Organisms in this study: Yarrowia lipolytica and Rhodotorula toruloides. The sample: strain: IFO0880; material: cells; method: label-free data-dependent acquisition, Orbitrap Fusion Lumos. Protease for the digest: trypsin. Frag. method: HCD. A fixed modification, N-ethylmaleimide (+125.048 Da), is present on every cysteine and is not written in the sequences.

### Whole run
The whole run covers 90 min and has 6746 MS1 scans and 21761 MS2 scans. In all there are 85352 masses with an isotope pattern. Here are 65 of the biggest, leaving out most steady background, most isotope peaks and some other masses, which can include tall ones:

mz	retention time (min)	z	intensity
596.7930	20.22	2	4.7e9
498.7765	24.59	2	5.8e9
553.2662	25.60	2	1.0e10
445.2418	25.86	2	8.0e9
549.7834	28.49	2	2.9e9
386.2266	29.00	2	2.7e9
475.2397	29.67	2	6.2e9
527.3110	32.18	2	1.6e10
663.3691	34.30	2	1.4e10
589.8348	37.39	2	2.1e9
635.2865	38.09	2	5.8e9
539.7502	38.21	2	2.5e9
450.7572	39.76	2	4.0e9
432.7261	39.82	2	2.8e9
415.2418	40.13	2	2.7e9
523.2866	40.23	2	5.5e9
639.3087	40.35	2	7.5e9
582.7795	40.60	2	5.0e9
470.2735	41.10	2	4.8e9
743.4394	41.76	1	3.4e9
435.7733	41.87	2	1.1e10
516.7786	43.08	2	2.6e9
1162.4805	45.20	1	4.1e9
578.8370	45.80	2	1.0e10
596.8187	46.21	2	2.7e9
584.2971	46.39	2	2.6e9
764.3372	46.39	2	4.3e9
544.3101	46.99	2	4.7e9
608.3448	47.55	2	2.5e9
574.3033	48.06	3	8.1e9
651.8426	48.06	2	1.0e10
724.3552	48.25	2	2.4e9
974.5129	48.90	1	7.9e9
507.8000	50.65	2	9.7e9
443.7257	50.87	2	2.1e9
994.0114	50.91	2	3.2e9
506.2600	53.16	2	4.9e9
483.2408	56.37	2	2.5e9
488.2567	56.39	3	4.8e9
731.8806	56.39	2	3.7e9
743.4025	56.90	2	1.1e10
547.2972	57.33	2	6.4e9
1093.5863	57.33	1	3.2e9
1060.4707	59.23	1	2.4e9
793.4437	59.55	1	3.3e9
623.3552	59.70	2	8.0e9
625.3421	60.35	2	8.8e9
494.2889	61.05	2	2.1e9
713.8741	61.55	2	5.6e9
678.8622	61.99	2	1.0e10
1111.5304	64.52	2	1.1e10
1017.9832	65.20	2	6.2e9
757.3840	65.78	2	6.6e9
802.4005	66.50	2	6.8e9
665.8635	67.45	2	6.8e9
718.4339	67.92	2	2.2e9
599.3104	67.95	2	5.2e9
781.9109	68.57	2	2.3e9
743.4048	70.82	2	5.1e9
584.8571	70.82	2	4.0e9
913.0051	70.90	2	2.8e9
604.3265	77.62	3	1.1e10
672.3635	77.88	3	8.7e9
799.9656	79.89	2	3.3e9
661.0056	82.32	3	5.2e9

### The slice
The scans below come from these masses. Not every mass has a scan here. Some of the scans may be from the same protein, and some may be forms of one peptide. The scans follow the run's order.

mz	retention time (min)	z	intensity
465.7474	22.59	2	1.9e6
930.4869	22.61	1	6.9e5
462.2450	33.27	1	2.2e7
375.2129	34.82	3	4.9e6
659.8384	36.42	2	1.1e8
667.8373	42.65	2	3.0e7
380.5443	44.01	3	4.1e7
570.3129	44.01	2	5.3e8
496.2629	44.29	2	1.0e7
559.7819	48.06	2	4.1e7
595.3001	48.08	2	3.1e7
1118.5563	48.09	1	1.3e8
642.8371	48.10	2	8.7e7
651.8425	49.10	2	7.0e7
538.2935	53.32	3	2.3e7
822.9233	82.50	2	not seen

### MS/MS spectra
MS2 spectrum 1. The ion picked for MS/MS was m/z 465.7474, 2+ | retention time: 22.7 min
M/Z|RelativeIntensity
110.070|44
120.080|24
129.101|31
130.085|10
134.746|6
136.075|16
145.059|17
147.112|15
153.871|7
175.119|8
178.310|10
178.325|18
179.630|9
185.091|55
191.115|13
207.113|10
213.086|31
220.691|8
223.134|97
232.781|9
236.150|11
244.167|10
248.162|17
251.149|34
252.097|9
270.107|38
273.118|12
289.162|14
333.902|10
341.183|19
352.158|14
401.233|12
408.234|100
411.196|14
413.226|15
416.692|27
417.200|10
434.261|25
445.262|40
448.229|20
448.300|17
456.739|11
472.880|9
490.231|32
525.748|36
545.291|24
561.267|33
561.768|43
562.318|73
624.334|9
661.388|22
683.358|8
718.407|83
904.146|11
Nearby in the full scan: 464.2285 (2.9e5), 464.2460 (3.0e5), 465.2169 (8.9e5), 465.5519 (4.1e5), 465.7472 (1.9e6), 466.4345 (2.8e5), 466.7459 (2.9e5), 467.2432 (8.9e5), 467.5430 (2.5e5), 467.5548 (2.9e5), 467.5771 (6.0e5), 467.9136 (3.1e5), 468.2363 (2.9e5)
Leading candidate: DPGVQSVTK [99%]
Annotated peaks: 147.112 (y1), 248.162 (y2), 434.261 (y4), 562.318 (y5), 661.388 (y6), 718.407 (y7), 408.234 (y8 2+), 213.086 (b2), 270.107 (b3), 129.101 (y1-H2O), 130.085 (y1-NH3), 545.291 (y5-NH3), 252.097 (b3-H2O), 185.091 (a2), 456.739 (precursor-H2O 2+)

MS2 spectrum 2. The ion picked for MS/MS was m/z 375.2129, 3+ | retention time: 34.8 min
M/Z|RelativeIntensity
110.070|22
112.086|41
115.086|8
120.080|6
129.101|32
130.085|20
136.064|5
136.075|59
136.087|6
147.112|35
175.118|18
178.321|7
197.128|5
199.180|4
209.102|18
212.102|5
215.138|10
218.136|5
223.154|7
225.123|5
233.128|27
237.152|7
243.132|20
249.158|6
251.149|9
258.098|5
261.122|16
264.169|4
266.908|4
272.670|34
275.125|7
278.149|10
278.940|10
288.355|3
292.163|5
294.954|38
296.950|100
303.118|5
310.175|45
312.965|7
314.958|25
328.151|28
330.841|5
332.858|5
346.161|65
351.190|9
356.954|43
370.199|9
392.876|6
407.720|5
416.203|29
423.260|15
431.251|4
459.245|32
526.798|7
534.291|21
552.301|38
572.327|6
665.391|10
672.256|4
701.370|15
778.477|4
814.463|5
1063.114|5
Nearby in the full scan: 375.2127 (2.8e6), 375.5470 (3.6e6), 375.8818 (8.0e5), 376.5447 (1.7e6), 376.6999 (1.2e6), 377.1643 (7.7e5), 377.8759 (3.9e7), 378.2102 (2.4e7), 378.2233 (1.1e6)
Leading candidate: AHHLIELYK [99%]
Annotated peaks: 147.112 (y1), 310.175 (y2), 423.260 (y3), 552.301 (y4), 665.391 (y5), 778.477 (y6), 526.798 (y8 2+), 209.102 (b2), 346.161 (b3), 459.245 (b4), 572.327 (b5), 701.370 (b6), 351.190 (b6 2+), 814.463 (b7), 129.101 (y1-H2O), 130.085 (y1-NH3), 292.163 (y2-H2O), 534.291 (y4-H2O), 328.151 (b3-H2O), 431.251 (a4), 215.138 (int(IE-CO)), 223.154 (int(HL-CO)), 225.123 (int(IE-H2O)), 243.132 (int(IE)), 251.149 (int(HL)), 275.125 (int(HH)), 110.070 (imm(H)), 136.075 (imm(Y))

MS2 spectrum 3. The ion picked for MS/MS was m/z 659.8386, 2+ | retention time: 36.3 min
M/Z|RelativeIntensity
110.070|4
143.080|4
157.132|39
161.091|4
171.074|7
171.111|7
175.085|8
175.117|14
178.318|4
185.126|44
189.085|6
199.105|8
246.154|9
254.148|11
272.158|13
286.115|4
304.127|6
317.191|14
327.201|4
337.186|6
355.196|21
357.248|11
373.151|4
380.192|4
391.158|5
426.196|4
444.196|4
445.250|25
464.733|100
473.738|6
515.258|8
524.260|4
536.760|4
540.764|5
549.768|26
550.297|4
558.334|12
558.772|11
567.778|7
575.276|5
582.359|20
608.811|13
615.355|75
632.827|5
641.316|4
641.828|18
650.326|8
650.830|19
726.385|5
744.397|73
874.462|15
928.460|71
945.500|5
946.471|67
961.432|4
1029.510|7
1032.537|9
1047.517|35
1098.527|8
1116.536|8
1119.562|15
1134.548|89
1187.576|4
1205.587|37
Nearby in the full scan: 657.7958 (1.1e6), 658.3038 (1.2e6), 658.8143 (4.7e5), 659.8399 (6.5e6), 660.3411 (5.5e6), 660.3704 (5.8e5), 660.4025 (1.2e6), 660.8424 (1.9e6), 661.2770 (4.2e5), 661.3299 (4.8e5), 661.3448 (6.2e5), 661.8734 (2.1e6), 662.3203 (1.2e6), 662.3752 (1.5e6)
Leading candidate: IASTW(ox)EGIQAAR [90%]
Annotated peaks: 175.117 (y1), 246.154 (y2), 317.191 (y3), 445.250 (y4), 558.334 (y5), 615.355 (y6), 744.397 (y7), 946.471 (y8), 473.738 (y8 2+), 1047.517 (y9), 524.260 (y9 2+), 1134.548 (y10), 567.778 (y10 2+), 1205.587 (y11), 185.126 (b2), 272.158 (b3), 575.276 (b5), 726.385 (y7-H2O), 928.460 (y8-H2O), 464.733 (y8-H2O 2+), 1029.510 (y9-H2O), 515.258 (y9-H2O 2+), 1116.536 (y10-H2O), 558.772 (y10-H2O 2+), 1187.576 (y11-H2O), 254.148 (b3-H2O), 355.196 (b4-H2O), 157.132 (a2), 650.830 (precursor-H2O 2+), 143.080 (int(AA)), 161.091 (int(ST-CO)), 171.074 (int(ST-H2O)), 171.111 (int(GI)), 189.085 (int(ST)), 286.115 (int(TW(ox)-H2O)), 304.127 (int(TW(ox))), 373.151 (int(STW(ox)-H2O)), 391.158 (int(STW(ox)))

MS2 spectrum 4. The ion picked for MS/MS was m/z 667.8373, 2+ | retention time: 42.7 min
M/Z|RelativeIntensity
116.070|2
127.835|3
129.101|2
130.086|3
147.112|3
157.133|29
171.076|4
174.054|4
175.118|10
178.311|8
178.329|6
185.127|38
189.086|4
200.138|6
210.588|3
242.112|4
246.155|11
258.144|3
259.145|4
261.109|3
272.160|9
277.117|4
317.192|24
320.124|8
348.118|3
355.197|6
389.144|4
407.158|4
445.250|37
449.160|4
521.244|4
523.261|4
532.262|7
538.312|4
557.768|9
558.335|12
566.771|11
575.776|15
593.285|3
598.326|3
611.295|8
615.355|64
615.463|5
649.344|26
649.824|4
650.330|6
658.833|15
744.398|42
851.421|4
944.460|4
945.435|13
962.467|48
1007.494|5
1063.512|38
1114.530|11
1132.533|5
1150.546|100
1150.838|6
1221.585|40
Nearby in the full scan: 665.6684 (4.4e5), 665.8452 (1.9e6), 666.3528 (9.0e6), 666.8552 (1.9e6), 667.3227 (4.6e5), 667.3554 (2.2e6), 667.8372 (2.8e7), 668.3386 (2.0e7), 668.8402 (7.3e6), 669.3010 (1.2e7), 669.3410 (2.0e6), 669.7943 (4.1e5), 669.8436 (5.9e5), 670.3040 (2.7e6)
Relative to scan 3, this peptide measures about 16.00 Da heavier. Shared peaks include scan 3's b3, y1, y2, y3, y4, y5, y6 and y7. Shifted by that mass, divided by the ion's charge: that scan's y8 to 962.467, y9 to 1063.512, y9 2+ to 532.262, y10 to 1150.546, y10 2+ to 575.776.
Leading candidate: IASTW(diox)EGIQAAR [90%]
Annotated peaks: 175.118 (y1), 246.155 (y2), 317.192 (y3), 445.250 (y4), 558.335 (y5), 615.355 (y6), 744.398 (y7), 962.467 (y8), 1063.512 (y9), 532.262 (y9 2+), 1150.546 (y10), 575.776 (y10 2+), 1221.585 (y11), 611.295 (y11 2+), 185.127 (b2), 272.160 (b3), 598.326 (y6-NH3), 944.460 (y8-H2O), 945.435 (y8-NH3), 1132.533 (y10-H2O), 566.771 (y10-H2O 2+), 355.197 (b4-H2O), 157.133 (a2), 658.833 (precursor-H2O 2+), 171.076 (int(ST-H2O)), 189.086 (int(ST)), 320.124 (int(TW(diox))), 348.118 (int(W(diox)E)), 389.144 (int(STW(diox)-H2O)), 407.158 (int(STW(diox)))

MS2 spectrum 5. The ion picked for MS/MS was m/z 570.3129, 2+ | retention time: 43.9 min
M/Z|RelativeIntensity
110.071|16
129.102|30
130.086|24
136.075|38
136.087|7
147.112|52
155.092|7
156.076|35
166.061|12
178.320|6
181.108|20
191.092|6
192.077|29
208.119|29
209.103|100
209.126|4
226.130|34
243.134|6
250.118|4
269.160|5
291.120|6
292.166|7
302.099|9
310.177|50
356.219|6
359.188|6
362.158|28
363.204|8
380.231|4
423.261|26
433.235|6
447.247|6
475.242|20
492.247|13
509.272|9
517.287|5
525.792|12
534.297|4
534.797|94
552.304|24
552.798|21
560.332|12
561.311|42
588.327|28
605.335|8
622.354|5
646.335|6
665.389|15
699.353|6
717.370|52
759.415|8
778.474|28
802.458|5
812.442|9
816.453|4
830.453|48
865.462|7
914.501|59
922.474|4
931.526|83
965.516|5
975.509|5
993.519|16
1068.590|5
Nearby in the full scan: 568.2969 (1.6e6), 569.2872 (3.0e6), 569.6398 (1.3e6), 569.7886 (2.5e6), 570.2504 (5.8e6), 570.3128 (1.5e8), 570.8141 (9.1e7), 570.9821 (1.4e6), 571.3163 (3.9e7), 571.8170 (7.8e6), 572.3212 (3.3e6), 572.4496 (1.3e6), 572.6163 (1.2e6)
Relative to scan 2, the neutral mass is about 15.99 Da heavier. The peaks in common include scan 2's b2, y1, y2, y3, y4, y5 and y6. Moved by the same mass, divided by the ion's charge: that scan's b3 to 362.158, b4 to 475.242, b5 to 588.327, b6 to 717.370, b6 2+ to 359.188.
Leading candidate: AHH(ox)LIELYK [90%]
Annotated peaks: 147.112 (y1), 310.177 (y2), 423.261 (y3), 552.304 (y4), 665.389 (y5), 778.474 (y6), 931.526 (y7), 1068.590 (y8), 534.797 (y8 2+), 209.103 (b2), 362.158 (b3), 475.242 (b4), 588.327 (b5), 717.370 (b6), 359.188 (b6 2+), 830.453 (b7), 993.519 (b8), 129.102 (y1-H2O), 130.086 (y1-NH3), 292.166 (y2-H2O), 534.297 (y4-H2O), 914.501 (y7-NH3), 525.792 (y8-H2O 2+), 191.092 (b2-H2O), 699.353 (b6-H2O), 812.442 (b7-H2O), 975.509 (b8-H2O), 181.108 (a2), 447.247 (a4), 560.332 (a5), 802.458 (a7), 965.516 (a8), 561.311 (precursor-H2O 2+), 243.134 (int(IE)), 291.120 (int(HH(ox))), 356.219 (int(LIE)), 380.231 (int(H(ox)LI)), 509.272 (int(H(ox)LIE)), 517.287 (int(HH(ox)LI)), 110.071 (imm(H)), 136.075 (imm(Y))

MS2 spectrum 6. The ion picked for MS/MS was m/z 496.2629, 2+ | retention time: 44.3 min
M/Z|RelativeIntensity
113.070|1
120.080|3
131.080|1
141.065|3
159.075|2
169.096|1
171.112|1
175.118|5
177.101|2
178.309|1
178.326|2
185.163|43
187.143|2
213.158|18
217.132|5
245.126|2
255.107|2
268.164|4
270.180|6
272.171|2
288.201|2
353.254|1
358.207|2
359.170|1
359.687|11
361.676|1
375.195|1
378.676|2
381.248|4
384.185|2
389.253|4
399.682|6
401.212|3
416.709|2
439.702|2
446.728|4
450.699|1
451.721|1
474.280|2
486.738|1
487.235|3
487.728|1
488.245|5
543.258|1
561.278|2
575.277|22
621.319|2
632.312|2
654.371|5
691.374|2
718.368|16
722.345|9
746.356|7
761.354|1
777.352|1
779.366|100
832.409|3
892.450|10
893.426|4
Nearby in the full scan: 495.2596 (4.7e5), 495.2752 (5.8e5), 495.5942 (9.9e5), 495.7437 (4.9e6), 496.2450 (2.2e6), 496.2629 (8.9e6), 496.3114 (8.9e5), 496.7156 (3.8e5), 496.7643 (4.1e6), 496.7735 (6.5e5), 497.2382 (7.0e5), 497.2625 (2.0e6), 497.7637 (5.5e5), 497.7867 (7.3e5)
Leading candidate: VLGFSSPER [99%]
Annotated peaks: 175.118 (y1), 401.212 (y3), 488.245 (y4), 575.277 (y5), 722.345 (y6), 361.676 (y6 2+), 779.366 (y7), 892.450 (y8), 446.728 (y8 2+), 213.158 (b2), 270.180 (b3), 384.185 (y3-NH3), 761.354 (y7-H2O), 185.163 (a2), 171.112 (int(LG)), 120.080 (imm(F))

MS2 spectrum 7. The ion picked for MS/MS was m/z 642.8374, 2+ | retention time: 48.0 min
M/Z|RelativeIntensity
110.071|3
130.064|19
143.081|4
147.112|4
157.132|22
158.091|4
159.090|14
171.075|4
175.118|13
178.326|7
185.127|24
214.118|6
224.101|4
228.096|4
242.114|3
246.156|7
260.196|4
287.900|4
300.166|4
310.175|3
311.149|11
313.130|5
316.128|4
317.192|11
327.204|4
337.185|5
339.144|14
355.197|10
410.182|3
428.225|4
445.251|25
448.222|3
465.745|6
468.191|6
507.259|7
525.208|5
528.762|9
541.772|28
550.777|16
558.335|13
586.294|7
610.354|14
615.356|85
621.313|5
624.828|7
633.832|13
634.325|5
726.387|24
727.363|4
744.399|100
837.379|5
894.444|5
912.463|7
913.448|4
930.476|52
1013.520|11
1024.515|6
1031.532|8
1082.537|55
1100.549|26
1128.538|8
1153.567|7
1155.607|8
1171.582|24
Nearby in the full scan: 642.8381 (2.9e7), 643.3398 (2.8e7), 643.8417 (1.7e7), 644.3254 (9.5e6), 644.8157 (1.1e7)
Relative to scan 3, this peptide measures about 34.00 Da lighter. Shared peaks include that scan's b2, y1, y2, y3, y4, y5, y6 and y7. Moved by the same mass, divided by the ion's charge: that scan's y9 to 1013.520, y9 2+ to 507.259, y10 to 1100.549, y10 2+ to 550.777, y11 to 1171.582.
Leading candidate: IAST(-h2o)WEGIQAAR [70%]; IAS(-h2o)TWEGIQAAR [20%]
The doubt is over which residue is modified.
Annotated peaks, assuming the first: 175.118 (y1), 246.156 (y2), 317.192 (y3), 445.251 (y4), 558.335 (y5), 615.356 (y6), 744.399 (y7), 930.476 (y8), 465.745 (y8 2+), 1013.520 (y9), 507.259 (y9 2+), 1100.549 (y10), 550.777 (y10 2+), 1171.582 (y11), 586.294 (y11 2+), 185.127 (b2), 355.197 (b4), 158.091 (y1-NH3), 300.166 (y3-NH3), 428.225 (y4-NH3), 726.387 (y7-H2O), 912.463 (y8-H2O), 913.448 (y8-NH3), 1082.537 (y10-H2O), 541.772 (y10-H2O 2+), 1153.567 (y11-H2O), 337.185 (b4-H2O), 157.132 (a2), 327.204 (a4), 633.832 (precursor-H2O 2+), 634.325 (precursor-NH3 2+), 143.081 (int(AA)), 171.075 (int(ST(-h2o))), 224.101 (int(AST(-h2o)-H2O)), 242.114 (int(AST(-h2o))), 316.128 (int(WE)), 159.090 (imm(W))

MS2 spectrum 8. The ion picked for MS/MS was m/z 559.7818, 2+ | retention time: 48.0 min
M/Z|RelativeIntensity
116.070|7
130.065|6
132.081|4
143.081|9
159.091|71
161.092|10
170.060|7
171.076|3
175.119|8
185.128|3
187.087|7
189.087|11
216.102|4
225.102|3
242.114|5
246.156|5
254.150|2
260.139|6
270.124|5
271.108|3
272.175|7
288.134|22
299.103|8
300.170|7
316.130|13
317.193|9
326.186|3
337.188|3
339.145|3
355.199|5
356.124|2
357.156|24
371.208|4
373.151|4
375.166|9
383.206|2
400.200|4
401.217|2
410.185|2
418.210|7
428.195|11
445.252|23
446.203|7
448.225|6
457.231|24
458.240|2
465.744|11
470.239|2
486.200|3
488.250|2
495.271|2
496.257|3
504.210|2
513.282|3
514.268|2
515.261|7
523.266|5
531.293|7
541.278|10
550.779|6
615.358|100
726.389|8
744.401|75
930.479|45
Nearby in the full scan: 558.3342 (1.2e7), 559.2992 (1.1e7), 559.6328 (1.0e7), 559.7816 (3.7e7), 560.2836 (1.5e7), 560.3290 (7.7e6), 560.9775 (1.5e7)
Compared with scan 3, this peptide measures about 200.11 Da lighter. Shared peaks include scan 3's y1, y2, y3, y4, y6 and y7. Moved by the same mass: that scan's b5 to 375.166 (b3 here).
Leading candidate: STWEGIQAAR [99%]
Annotated peaks: 175.119 (y1), 246.156 (y2), 317.193 (y3), 445.252 (y4), 615.358 (y6), 744.401 (y7), 930.479 (y8), 465.744 (y8 2+), 189.087 (b2), 375.166 (b3), 504.210 (b4), 300.170 (y3-NH3), 726.389 (y7-H2O), 457.231 (y8-NH3 2+), 171.076 (b2-H2O), 357.156 (b3-H2O), 486.200 (b4-H2O), 161.092 (a2), 550.779 (precursor-H2O 2+), 143.081 (int(AA)), 260.139 (int(TW-CO)), 270.124 (int(TW-H2O)), 288.134 (int(TW)), 316.130 (int(WE)), 373.151 (int(WEG)), 159.091 (imm(W))

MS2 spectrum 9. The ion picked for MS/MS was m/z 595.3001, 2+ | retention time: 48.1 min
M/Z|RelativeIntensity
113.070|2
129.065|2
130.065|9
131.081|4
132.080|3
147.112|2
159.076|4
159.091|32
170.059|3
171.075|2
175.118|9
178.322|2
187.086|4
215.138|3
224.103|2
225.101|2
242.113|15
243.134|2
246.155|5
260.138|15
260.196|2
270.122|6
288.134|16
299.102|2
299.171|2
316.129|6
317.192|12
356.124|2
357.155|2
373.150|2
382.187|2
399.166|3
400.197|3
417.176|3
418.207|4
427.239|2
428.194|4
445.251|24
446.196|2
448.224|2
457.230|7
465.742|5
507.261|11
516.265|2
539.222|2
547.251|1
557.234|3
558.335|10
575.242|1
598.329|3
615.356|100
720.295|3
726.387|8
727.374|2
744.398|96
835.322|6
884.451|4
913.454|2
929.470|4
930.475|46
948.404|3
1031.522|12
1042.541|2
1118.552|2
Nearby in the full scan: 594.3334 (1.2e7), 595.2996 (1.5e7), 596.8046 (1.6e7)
Against scan 8, the neutral mass is about 71.04 Da heavier. The two peak together, so the shorter may have broken off the longer in the ion source. Recurring here: scan 8's y1, y2, y3, y4, y6, y7, y8 and y8 2+. Moved by the same mass: scan 8's b4 to 575.242 (b5 here).
Leading candidate: ASTWEGIQAAR [99%]
Annotated peaks: 175.118 (y1), 246.155 (y2), 317.192 (y3), 445.251 (y4), 558.335 (y5), 615.356 (y6), 744.398 (y7), 930.475 (y8), 465.742 (y8 2+), 1031.522 (y9), 516.265 (y9 2+), 1118.552 (y10), 159.076 (b2), 575.242 (b5), 427.239 (y4-H2O), 598.329 (y6-NH3), 726.387 (y7-H2O), 727.374 (y7-NH3), 913.454 (y8-NH3), 457.230 (y8-NH3 2+), 507.261 (y9-H2O 2+), 242.113 (b3-H2O), 428.194 (b4-H2O), 557.234 (b5-H2O), 131.081 (a2), 547.251 (a5), 260.138 (int(TW-CO)), 270.122 (int(TW-H2O)), 288.134 (int(TW)), 299.171 (int(GIQ)), 316.129 (int(WE)), 373.150 (int(WEG)), 399.166 (int(TWE-H2O)), 417.176 (int(TWE)), 159.091 (imm(W))

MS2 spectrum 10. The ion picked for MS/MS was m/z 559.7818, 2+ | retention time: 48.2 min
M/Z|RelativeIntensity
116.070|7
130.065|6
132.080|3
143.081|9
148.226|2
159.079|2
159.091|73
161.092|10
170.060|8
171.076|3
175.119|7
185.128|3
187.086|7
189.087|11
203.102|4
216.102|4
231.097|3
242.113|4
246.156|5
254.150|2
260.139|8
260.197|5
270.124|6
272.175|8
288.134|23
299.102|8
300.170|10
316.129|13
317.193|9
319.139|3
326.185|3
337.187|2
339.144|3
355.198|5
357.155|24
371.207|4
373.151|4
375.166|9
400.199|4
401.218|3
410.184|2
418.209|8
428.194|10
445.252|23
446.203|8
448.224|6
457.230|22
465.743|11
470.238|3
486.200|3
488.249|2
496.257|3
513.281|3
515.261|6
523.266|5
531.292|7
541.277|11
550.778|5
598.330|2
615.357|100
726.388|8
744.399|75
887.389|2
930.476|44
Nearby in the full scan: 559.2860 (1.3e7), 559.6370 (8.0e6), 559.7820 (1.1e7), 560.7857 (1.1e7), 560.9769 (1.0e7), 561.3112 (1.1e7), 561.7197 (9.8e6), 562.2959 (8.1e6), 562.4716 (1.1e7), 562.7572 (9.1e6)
Same precursor as scan 8 and at about the same time. Shared peaks include scan 8's y1, y2, y3, y4, y6, y7, y8 and y8 2+.
Leading candidate: STWEGIQAAR [99%]
Annotated peaks: 175.119 (y1), 246.156 (y2), 317.193 (y3), 445.252 (y4), 615.357 (y6), 744.399 (y7), 930.476 (y8), 465.743 (y8 2+), 189.087 (b2), 375.166 (b3), 300.170 (y3-NH3), 598.330 (y6-NH3), 726.388 (y7-H2O), 457.230 (y8-NH3 2+), 171.076 (b2-H2O), 357.155 (b3-H2O), 486.200 (b4-H2O), 161.092 (a2), 550.778 (precursor-H2O 2+), 143.081 (int(AA)), 260.139 (int(TW-CO)), 270.124 (int(TW-H2O)), 288.134 (int(TW)), 316.129 (int(WE)), 373.151 (int(WEG)), 159.091 (imm(W))

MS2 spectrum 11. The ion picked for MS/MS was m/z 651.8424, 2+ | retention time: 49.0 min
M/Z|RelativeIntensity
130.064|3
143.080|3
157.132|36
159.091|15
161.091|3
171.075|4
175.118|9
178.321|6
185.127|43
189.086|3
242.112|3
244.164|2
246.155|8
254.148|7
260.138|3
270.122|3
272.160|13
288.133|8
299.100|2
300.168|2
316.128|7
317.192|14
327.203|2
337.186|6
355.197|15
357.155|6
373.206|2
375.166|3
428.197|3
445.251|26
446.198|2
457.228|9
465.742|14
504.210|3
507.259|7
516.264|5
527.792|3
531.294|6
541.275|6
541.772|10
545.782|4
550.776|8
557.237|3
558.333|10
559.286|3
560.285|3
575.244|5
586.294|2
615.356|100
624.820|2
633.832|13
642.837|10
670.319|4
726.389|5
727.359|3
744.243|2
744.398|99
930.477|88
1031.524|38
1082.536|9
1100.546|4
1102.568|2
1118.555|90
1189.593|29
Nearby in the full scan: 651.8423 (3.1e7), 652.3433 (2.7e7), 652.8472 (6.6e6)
Relative to scan 3, the neutral mass is about 15.99 Da lighter. Recurring here: that scan's b3, y1, y2, y3, y4, y5, y6 and y7. Shifted by that mass, divided by the ion's charge: that scan's b5 to 559.286, y8 to 930.477, y8 2+ to 465.742, y9 to 1031.524, y9 2+ to 516.264.
Leading candidate: IASTWEGIQAAR [99%]
Annotated peaks: 175.118 (y1), 246.155 (y2), 317.192 (y3), 445.251 (y4), 558.333 (y5), 615.356 (y6), 744.398 (y7), 930.477 (y8), 465.742 (y8 2+), 1031.524 (y9), 516.264 (y9 2+), 1118.555 (y10), 1189.593 (y11), 185.127 (b2), 272.160 (b3), 373.206 (b4), 559.286 (b5), 300.168 (y3-NH3), 726.389 (y7-H2O), 457.228 (y8-NH3 2+), 507.259 (y9-H2O 2+), 1100.546 (y10-H2O), 550.776 (y10-H2O 2+), 586.294 (y11-H2O 2+), 254.148 (b3-H2O), 355.197 (b4-H2O), 541.275 (b5-H2O), 670.319 (b6-H2O), 157.132 (a2), 244.164 (a3), 531.294 (a5), 642.837 (precursor-H2O 2+), 143.080 (int(AA)), 161.091 (int(ST-CO)), 171.075 (int(ST-H2O)), 189.086 (int(ST)), 260.138 (int(TW-CO)), 270.122 (int(TW-H2O)), 288.133 (int(TW)), 316.128 (int(WE)), 357.155 (int(STW-H2O)), 375.166 (int(STW)), 504.210 (int(STWE)), 159.091 (imm(W))

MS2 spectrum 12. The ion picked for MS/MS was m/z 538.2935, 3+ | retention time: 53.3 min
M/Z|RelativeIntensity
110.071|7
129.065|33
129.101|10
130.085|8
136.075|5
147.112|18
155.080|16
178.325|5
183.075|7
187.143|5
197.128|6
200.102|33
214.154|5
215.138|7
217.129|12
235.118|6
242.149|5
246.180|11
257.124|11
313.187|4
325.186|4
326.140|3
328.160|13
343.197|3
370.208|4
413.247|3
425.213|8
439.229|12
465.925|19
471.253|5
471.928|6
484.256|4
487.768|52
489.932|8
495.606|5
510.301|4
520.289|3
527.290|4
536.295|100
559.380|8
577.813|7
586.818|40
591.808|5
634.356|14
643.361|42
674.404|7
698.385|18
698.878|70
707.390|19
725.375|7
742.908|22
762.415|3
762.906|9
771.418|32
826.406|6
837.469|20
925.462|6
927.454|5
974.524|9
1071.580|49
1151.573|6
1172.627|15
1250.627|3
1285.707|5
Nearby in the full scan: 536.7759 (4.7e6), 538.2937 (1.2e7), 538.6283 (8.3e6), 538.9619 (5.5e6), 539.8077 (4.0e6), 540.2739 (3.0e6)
Leading candidate: unidentified

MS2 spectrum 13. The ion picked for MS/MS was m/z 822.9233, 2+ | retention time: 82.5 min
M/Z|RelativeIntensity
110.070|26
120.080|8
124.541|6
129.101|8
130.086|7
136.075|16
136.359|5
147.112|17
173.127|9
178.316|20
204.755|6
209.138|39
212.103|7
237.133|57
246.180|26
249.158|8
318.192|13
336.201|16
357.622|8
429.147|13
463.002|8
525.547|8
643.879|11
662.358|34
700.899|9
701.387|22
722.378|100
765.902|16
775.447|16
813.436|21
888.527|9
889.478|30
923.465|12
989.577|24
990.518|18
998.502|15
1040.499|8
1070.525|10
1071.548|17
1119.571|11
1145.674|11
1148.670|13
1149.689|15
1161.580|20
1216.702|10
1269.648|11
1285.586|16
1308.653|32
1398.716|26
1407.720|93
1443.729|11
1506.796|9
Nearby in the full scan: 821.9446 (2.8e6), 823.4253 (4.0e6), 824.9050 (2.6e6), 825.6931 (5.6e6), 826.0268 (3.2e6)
Leading candidate: CAEAGVTLISPFVGR [90%]
Annotated peaks: 662.358 (y6), 775.447 (y7), 888.527 (y8), 989.577 (y9), 1145.674 (y11), 1216.702 (y12), 429.147 (b3), 1070.525 (b10), 120.080 (imm(F))
Likely also present: HVVFGEVVDGMDIVK, charge 2, m/z 822.43; its peaks: 147.112 (y1), 237.133 (b2), 246.180 (y2), 336.201 (b3), 1161.580 (y11), 1285.586 (b12), 1308.653 (y12), 1407.720 (y13), 1506.796 (y14)

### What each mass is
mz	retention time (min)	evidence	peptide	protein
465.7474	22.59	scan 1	DPGVQSVTK	Transaldolase (A0A0K3CNM1)
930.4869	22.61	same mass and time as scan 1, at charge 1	DPGVQSVTK	Transaldolase (A0A0K3CNM1)
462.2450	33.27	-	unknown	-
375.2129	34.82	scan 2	AHHLIELYK	Transaldolase (A0A0K3CNM1)
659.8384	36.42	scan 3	IASTW(ox)EGIQAAR	Transaldolase (A0A0K3CNM1)
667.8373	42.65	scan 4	IASTW(diox)EGIQAAR	Transaldolase (A0A0K3CNM1)
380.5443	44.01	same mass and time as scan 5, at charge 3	AHH(ox)LIELYK	Transaldolase (A0A0K3CNM1)
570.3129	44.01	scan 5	AHH(ox)LIELYK	Transaldolase (A0A0K3CNM1)
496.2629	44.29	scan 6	VLGFSSPER	Transaldolase (A0A0K3CNM1)
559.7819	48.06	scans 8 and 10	STWEGIQAAR	Transaldolase (A0A0K3CNM1)
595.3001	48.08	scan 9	ASTWEGIQAAR	Transaldolase (A0A0K3CNM1)
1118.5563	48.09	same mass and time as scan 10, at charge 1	STWEGIQAAR	Transaldolase (A0A0K3CNM1)
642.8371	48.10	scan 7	IAST(-h2o)WEGIQAAR (site uncertain)	Transaldolase (A0A0K3CNM1)
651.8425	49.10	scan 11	IASTWEGIQAAR	Transaldolase (A0A0K3CNM1)
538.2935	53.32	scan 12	unknown	-
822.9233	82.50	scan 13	CAEAGVTLISPFVGR	Transaldolase (A0A0K3CNM1)

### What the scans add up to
- Scans 1, 2, 3, 4, 5, 6, 7, 8, 9, 10, 11 and 13: 7 peptides of Transaldolase (FGENESH: predicted gene_12.96, A0A0K3CNM1). These scans cover residues 804-812, 1134-1142, 1155-1166, 1189-1203 and 1222-1230 of its 1345 residues.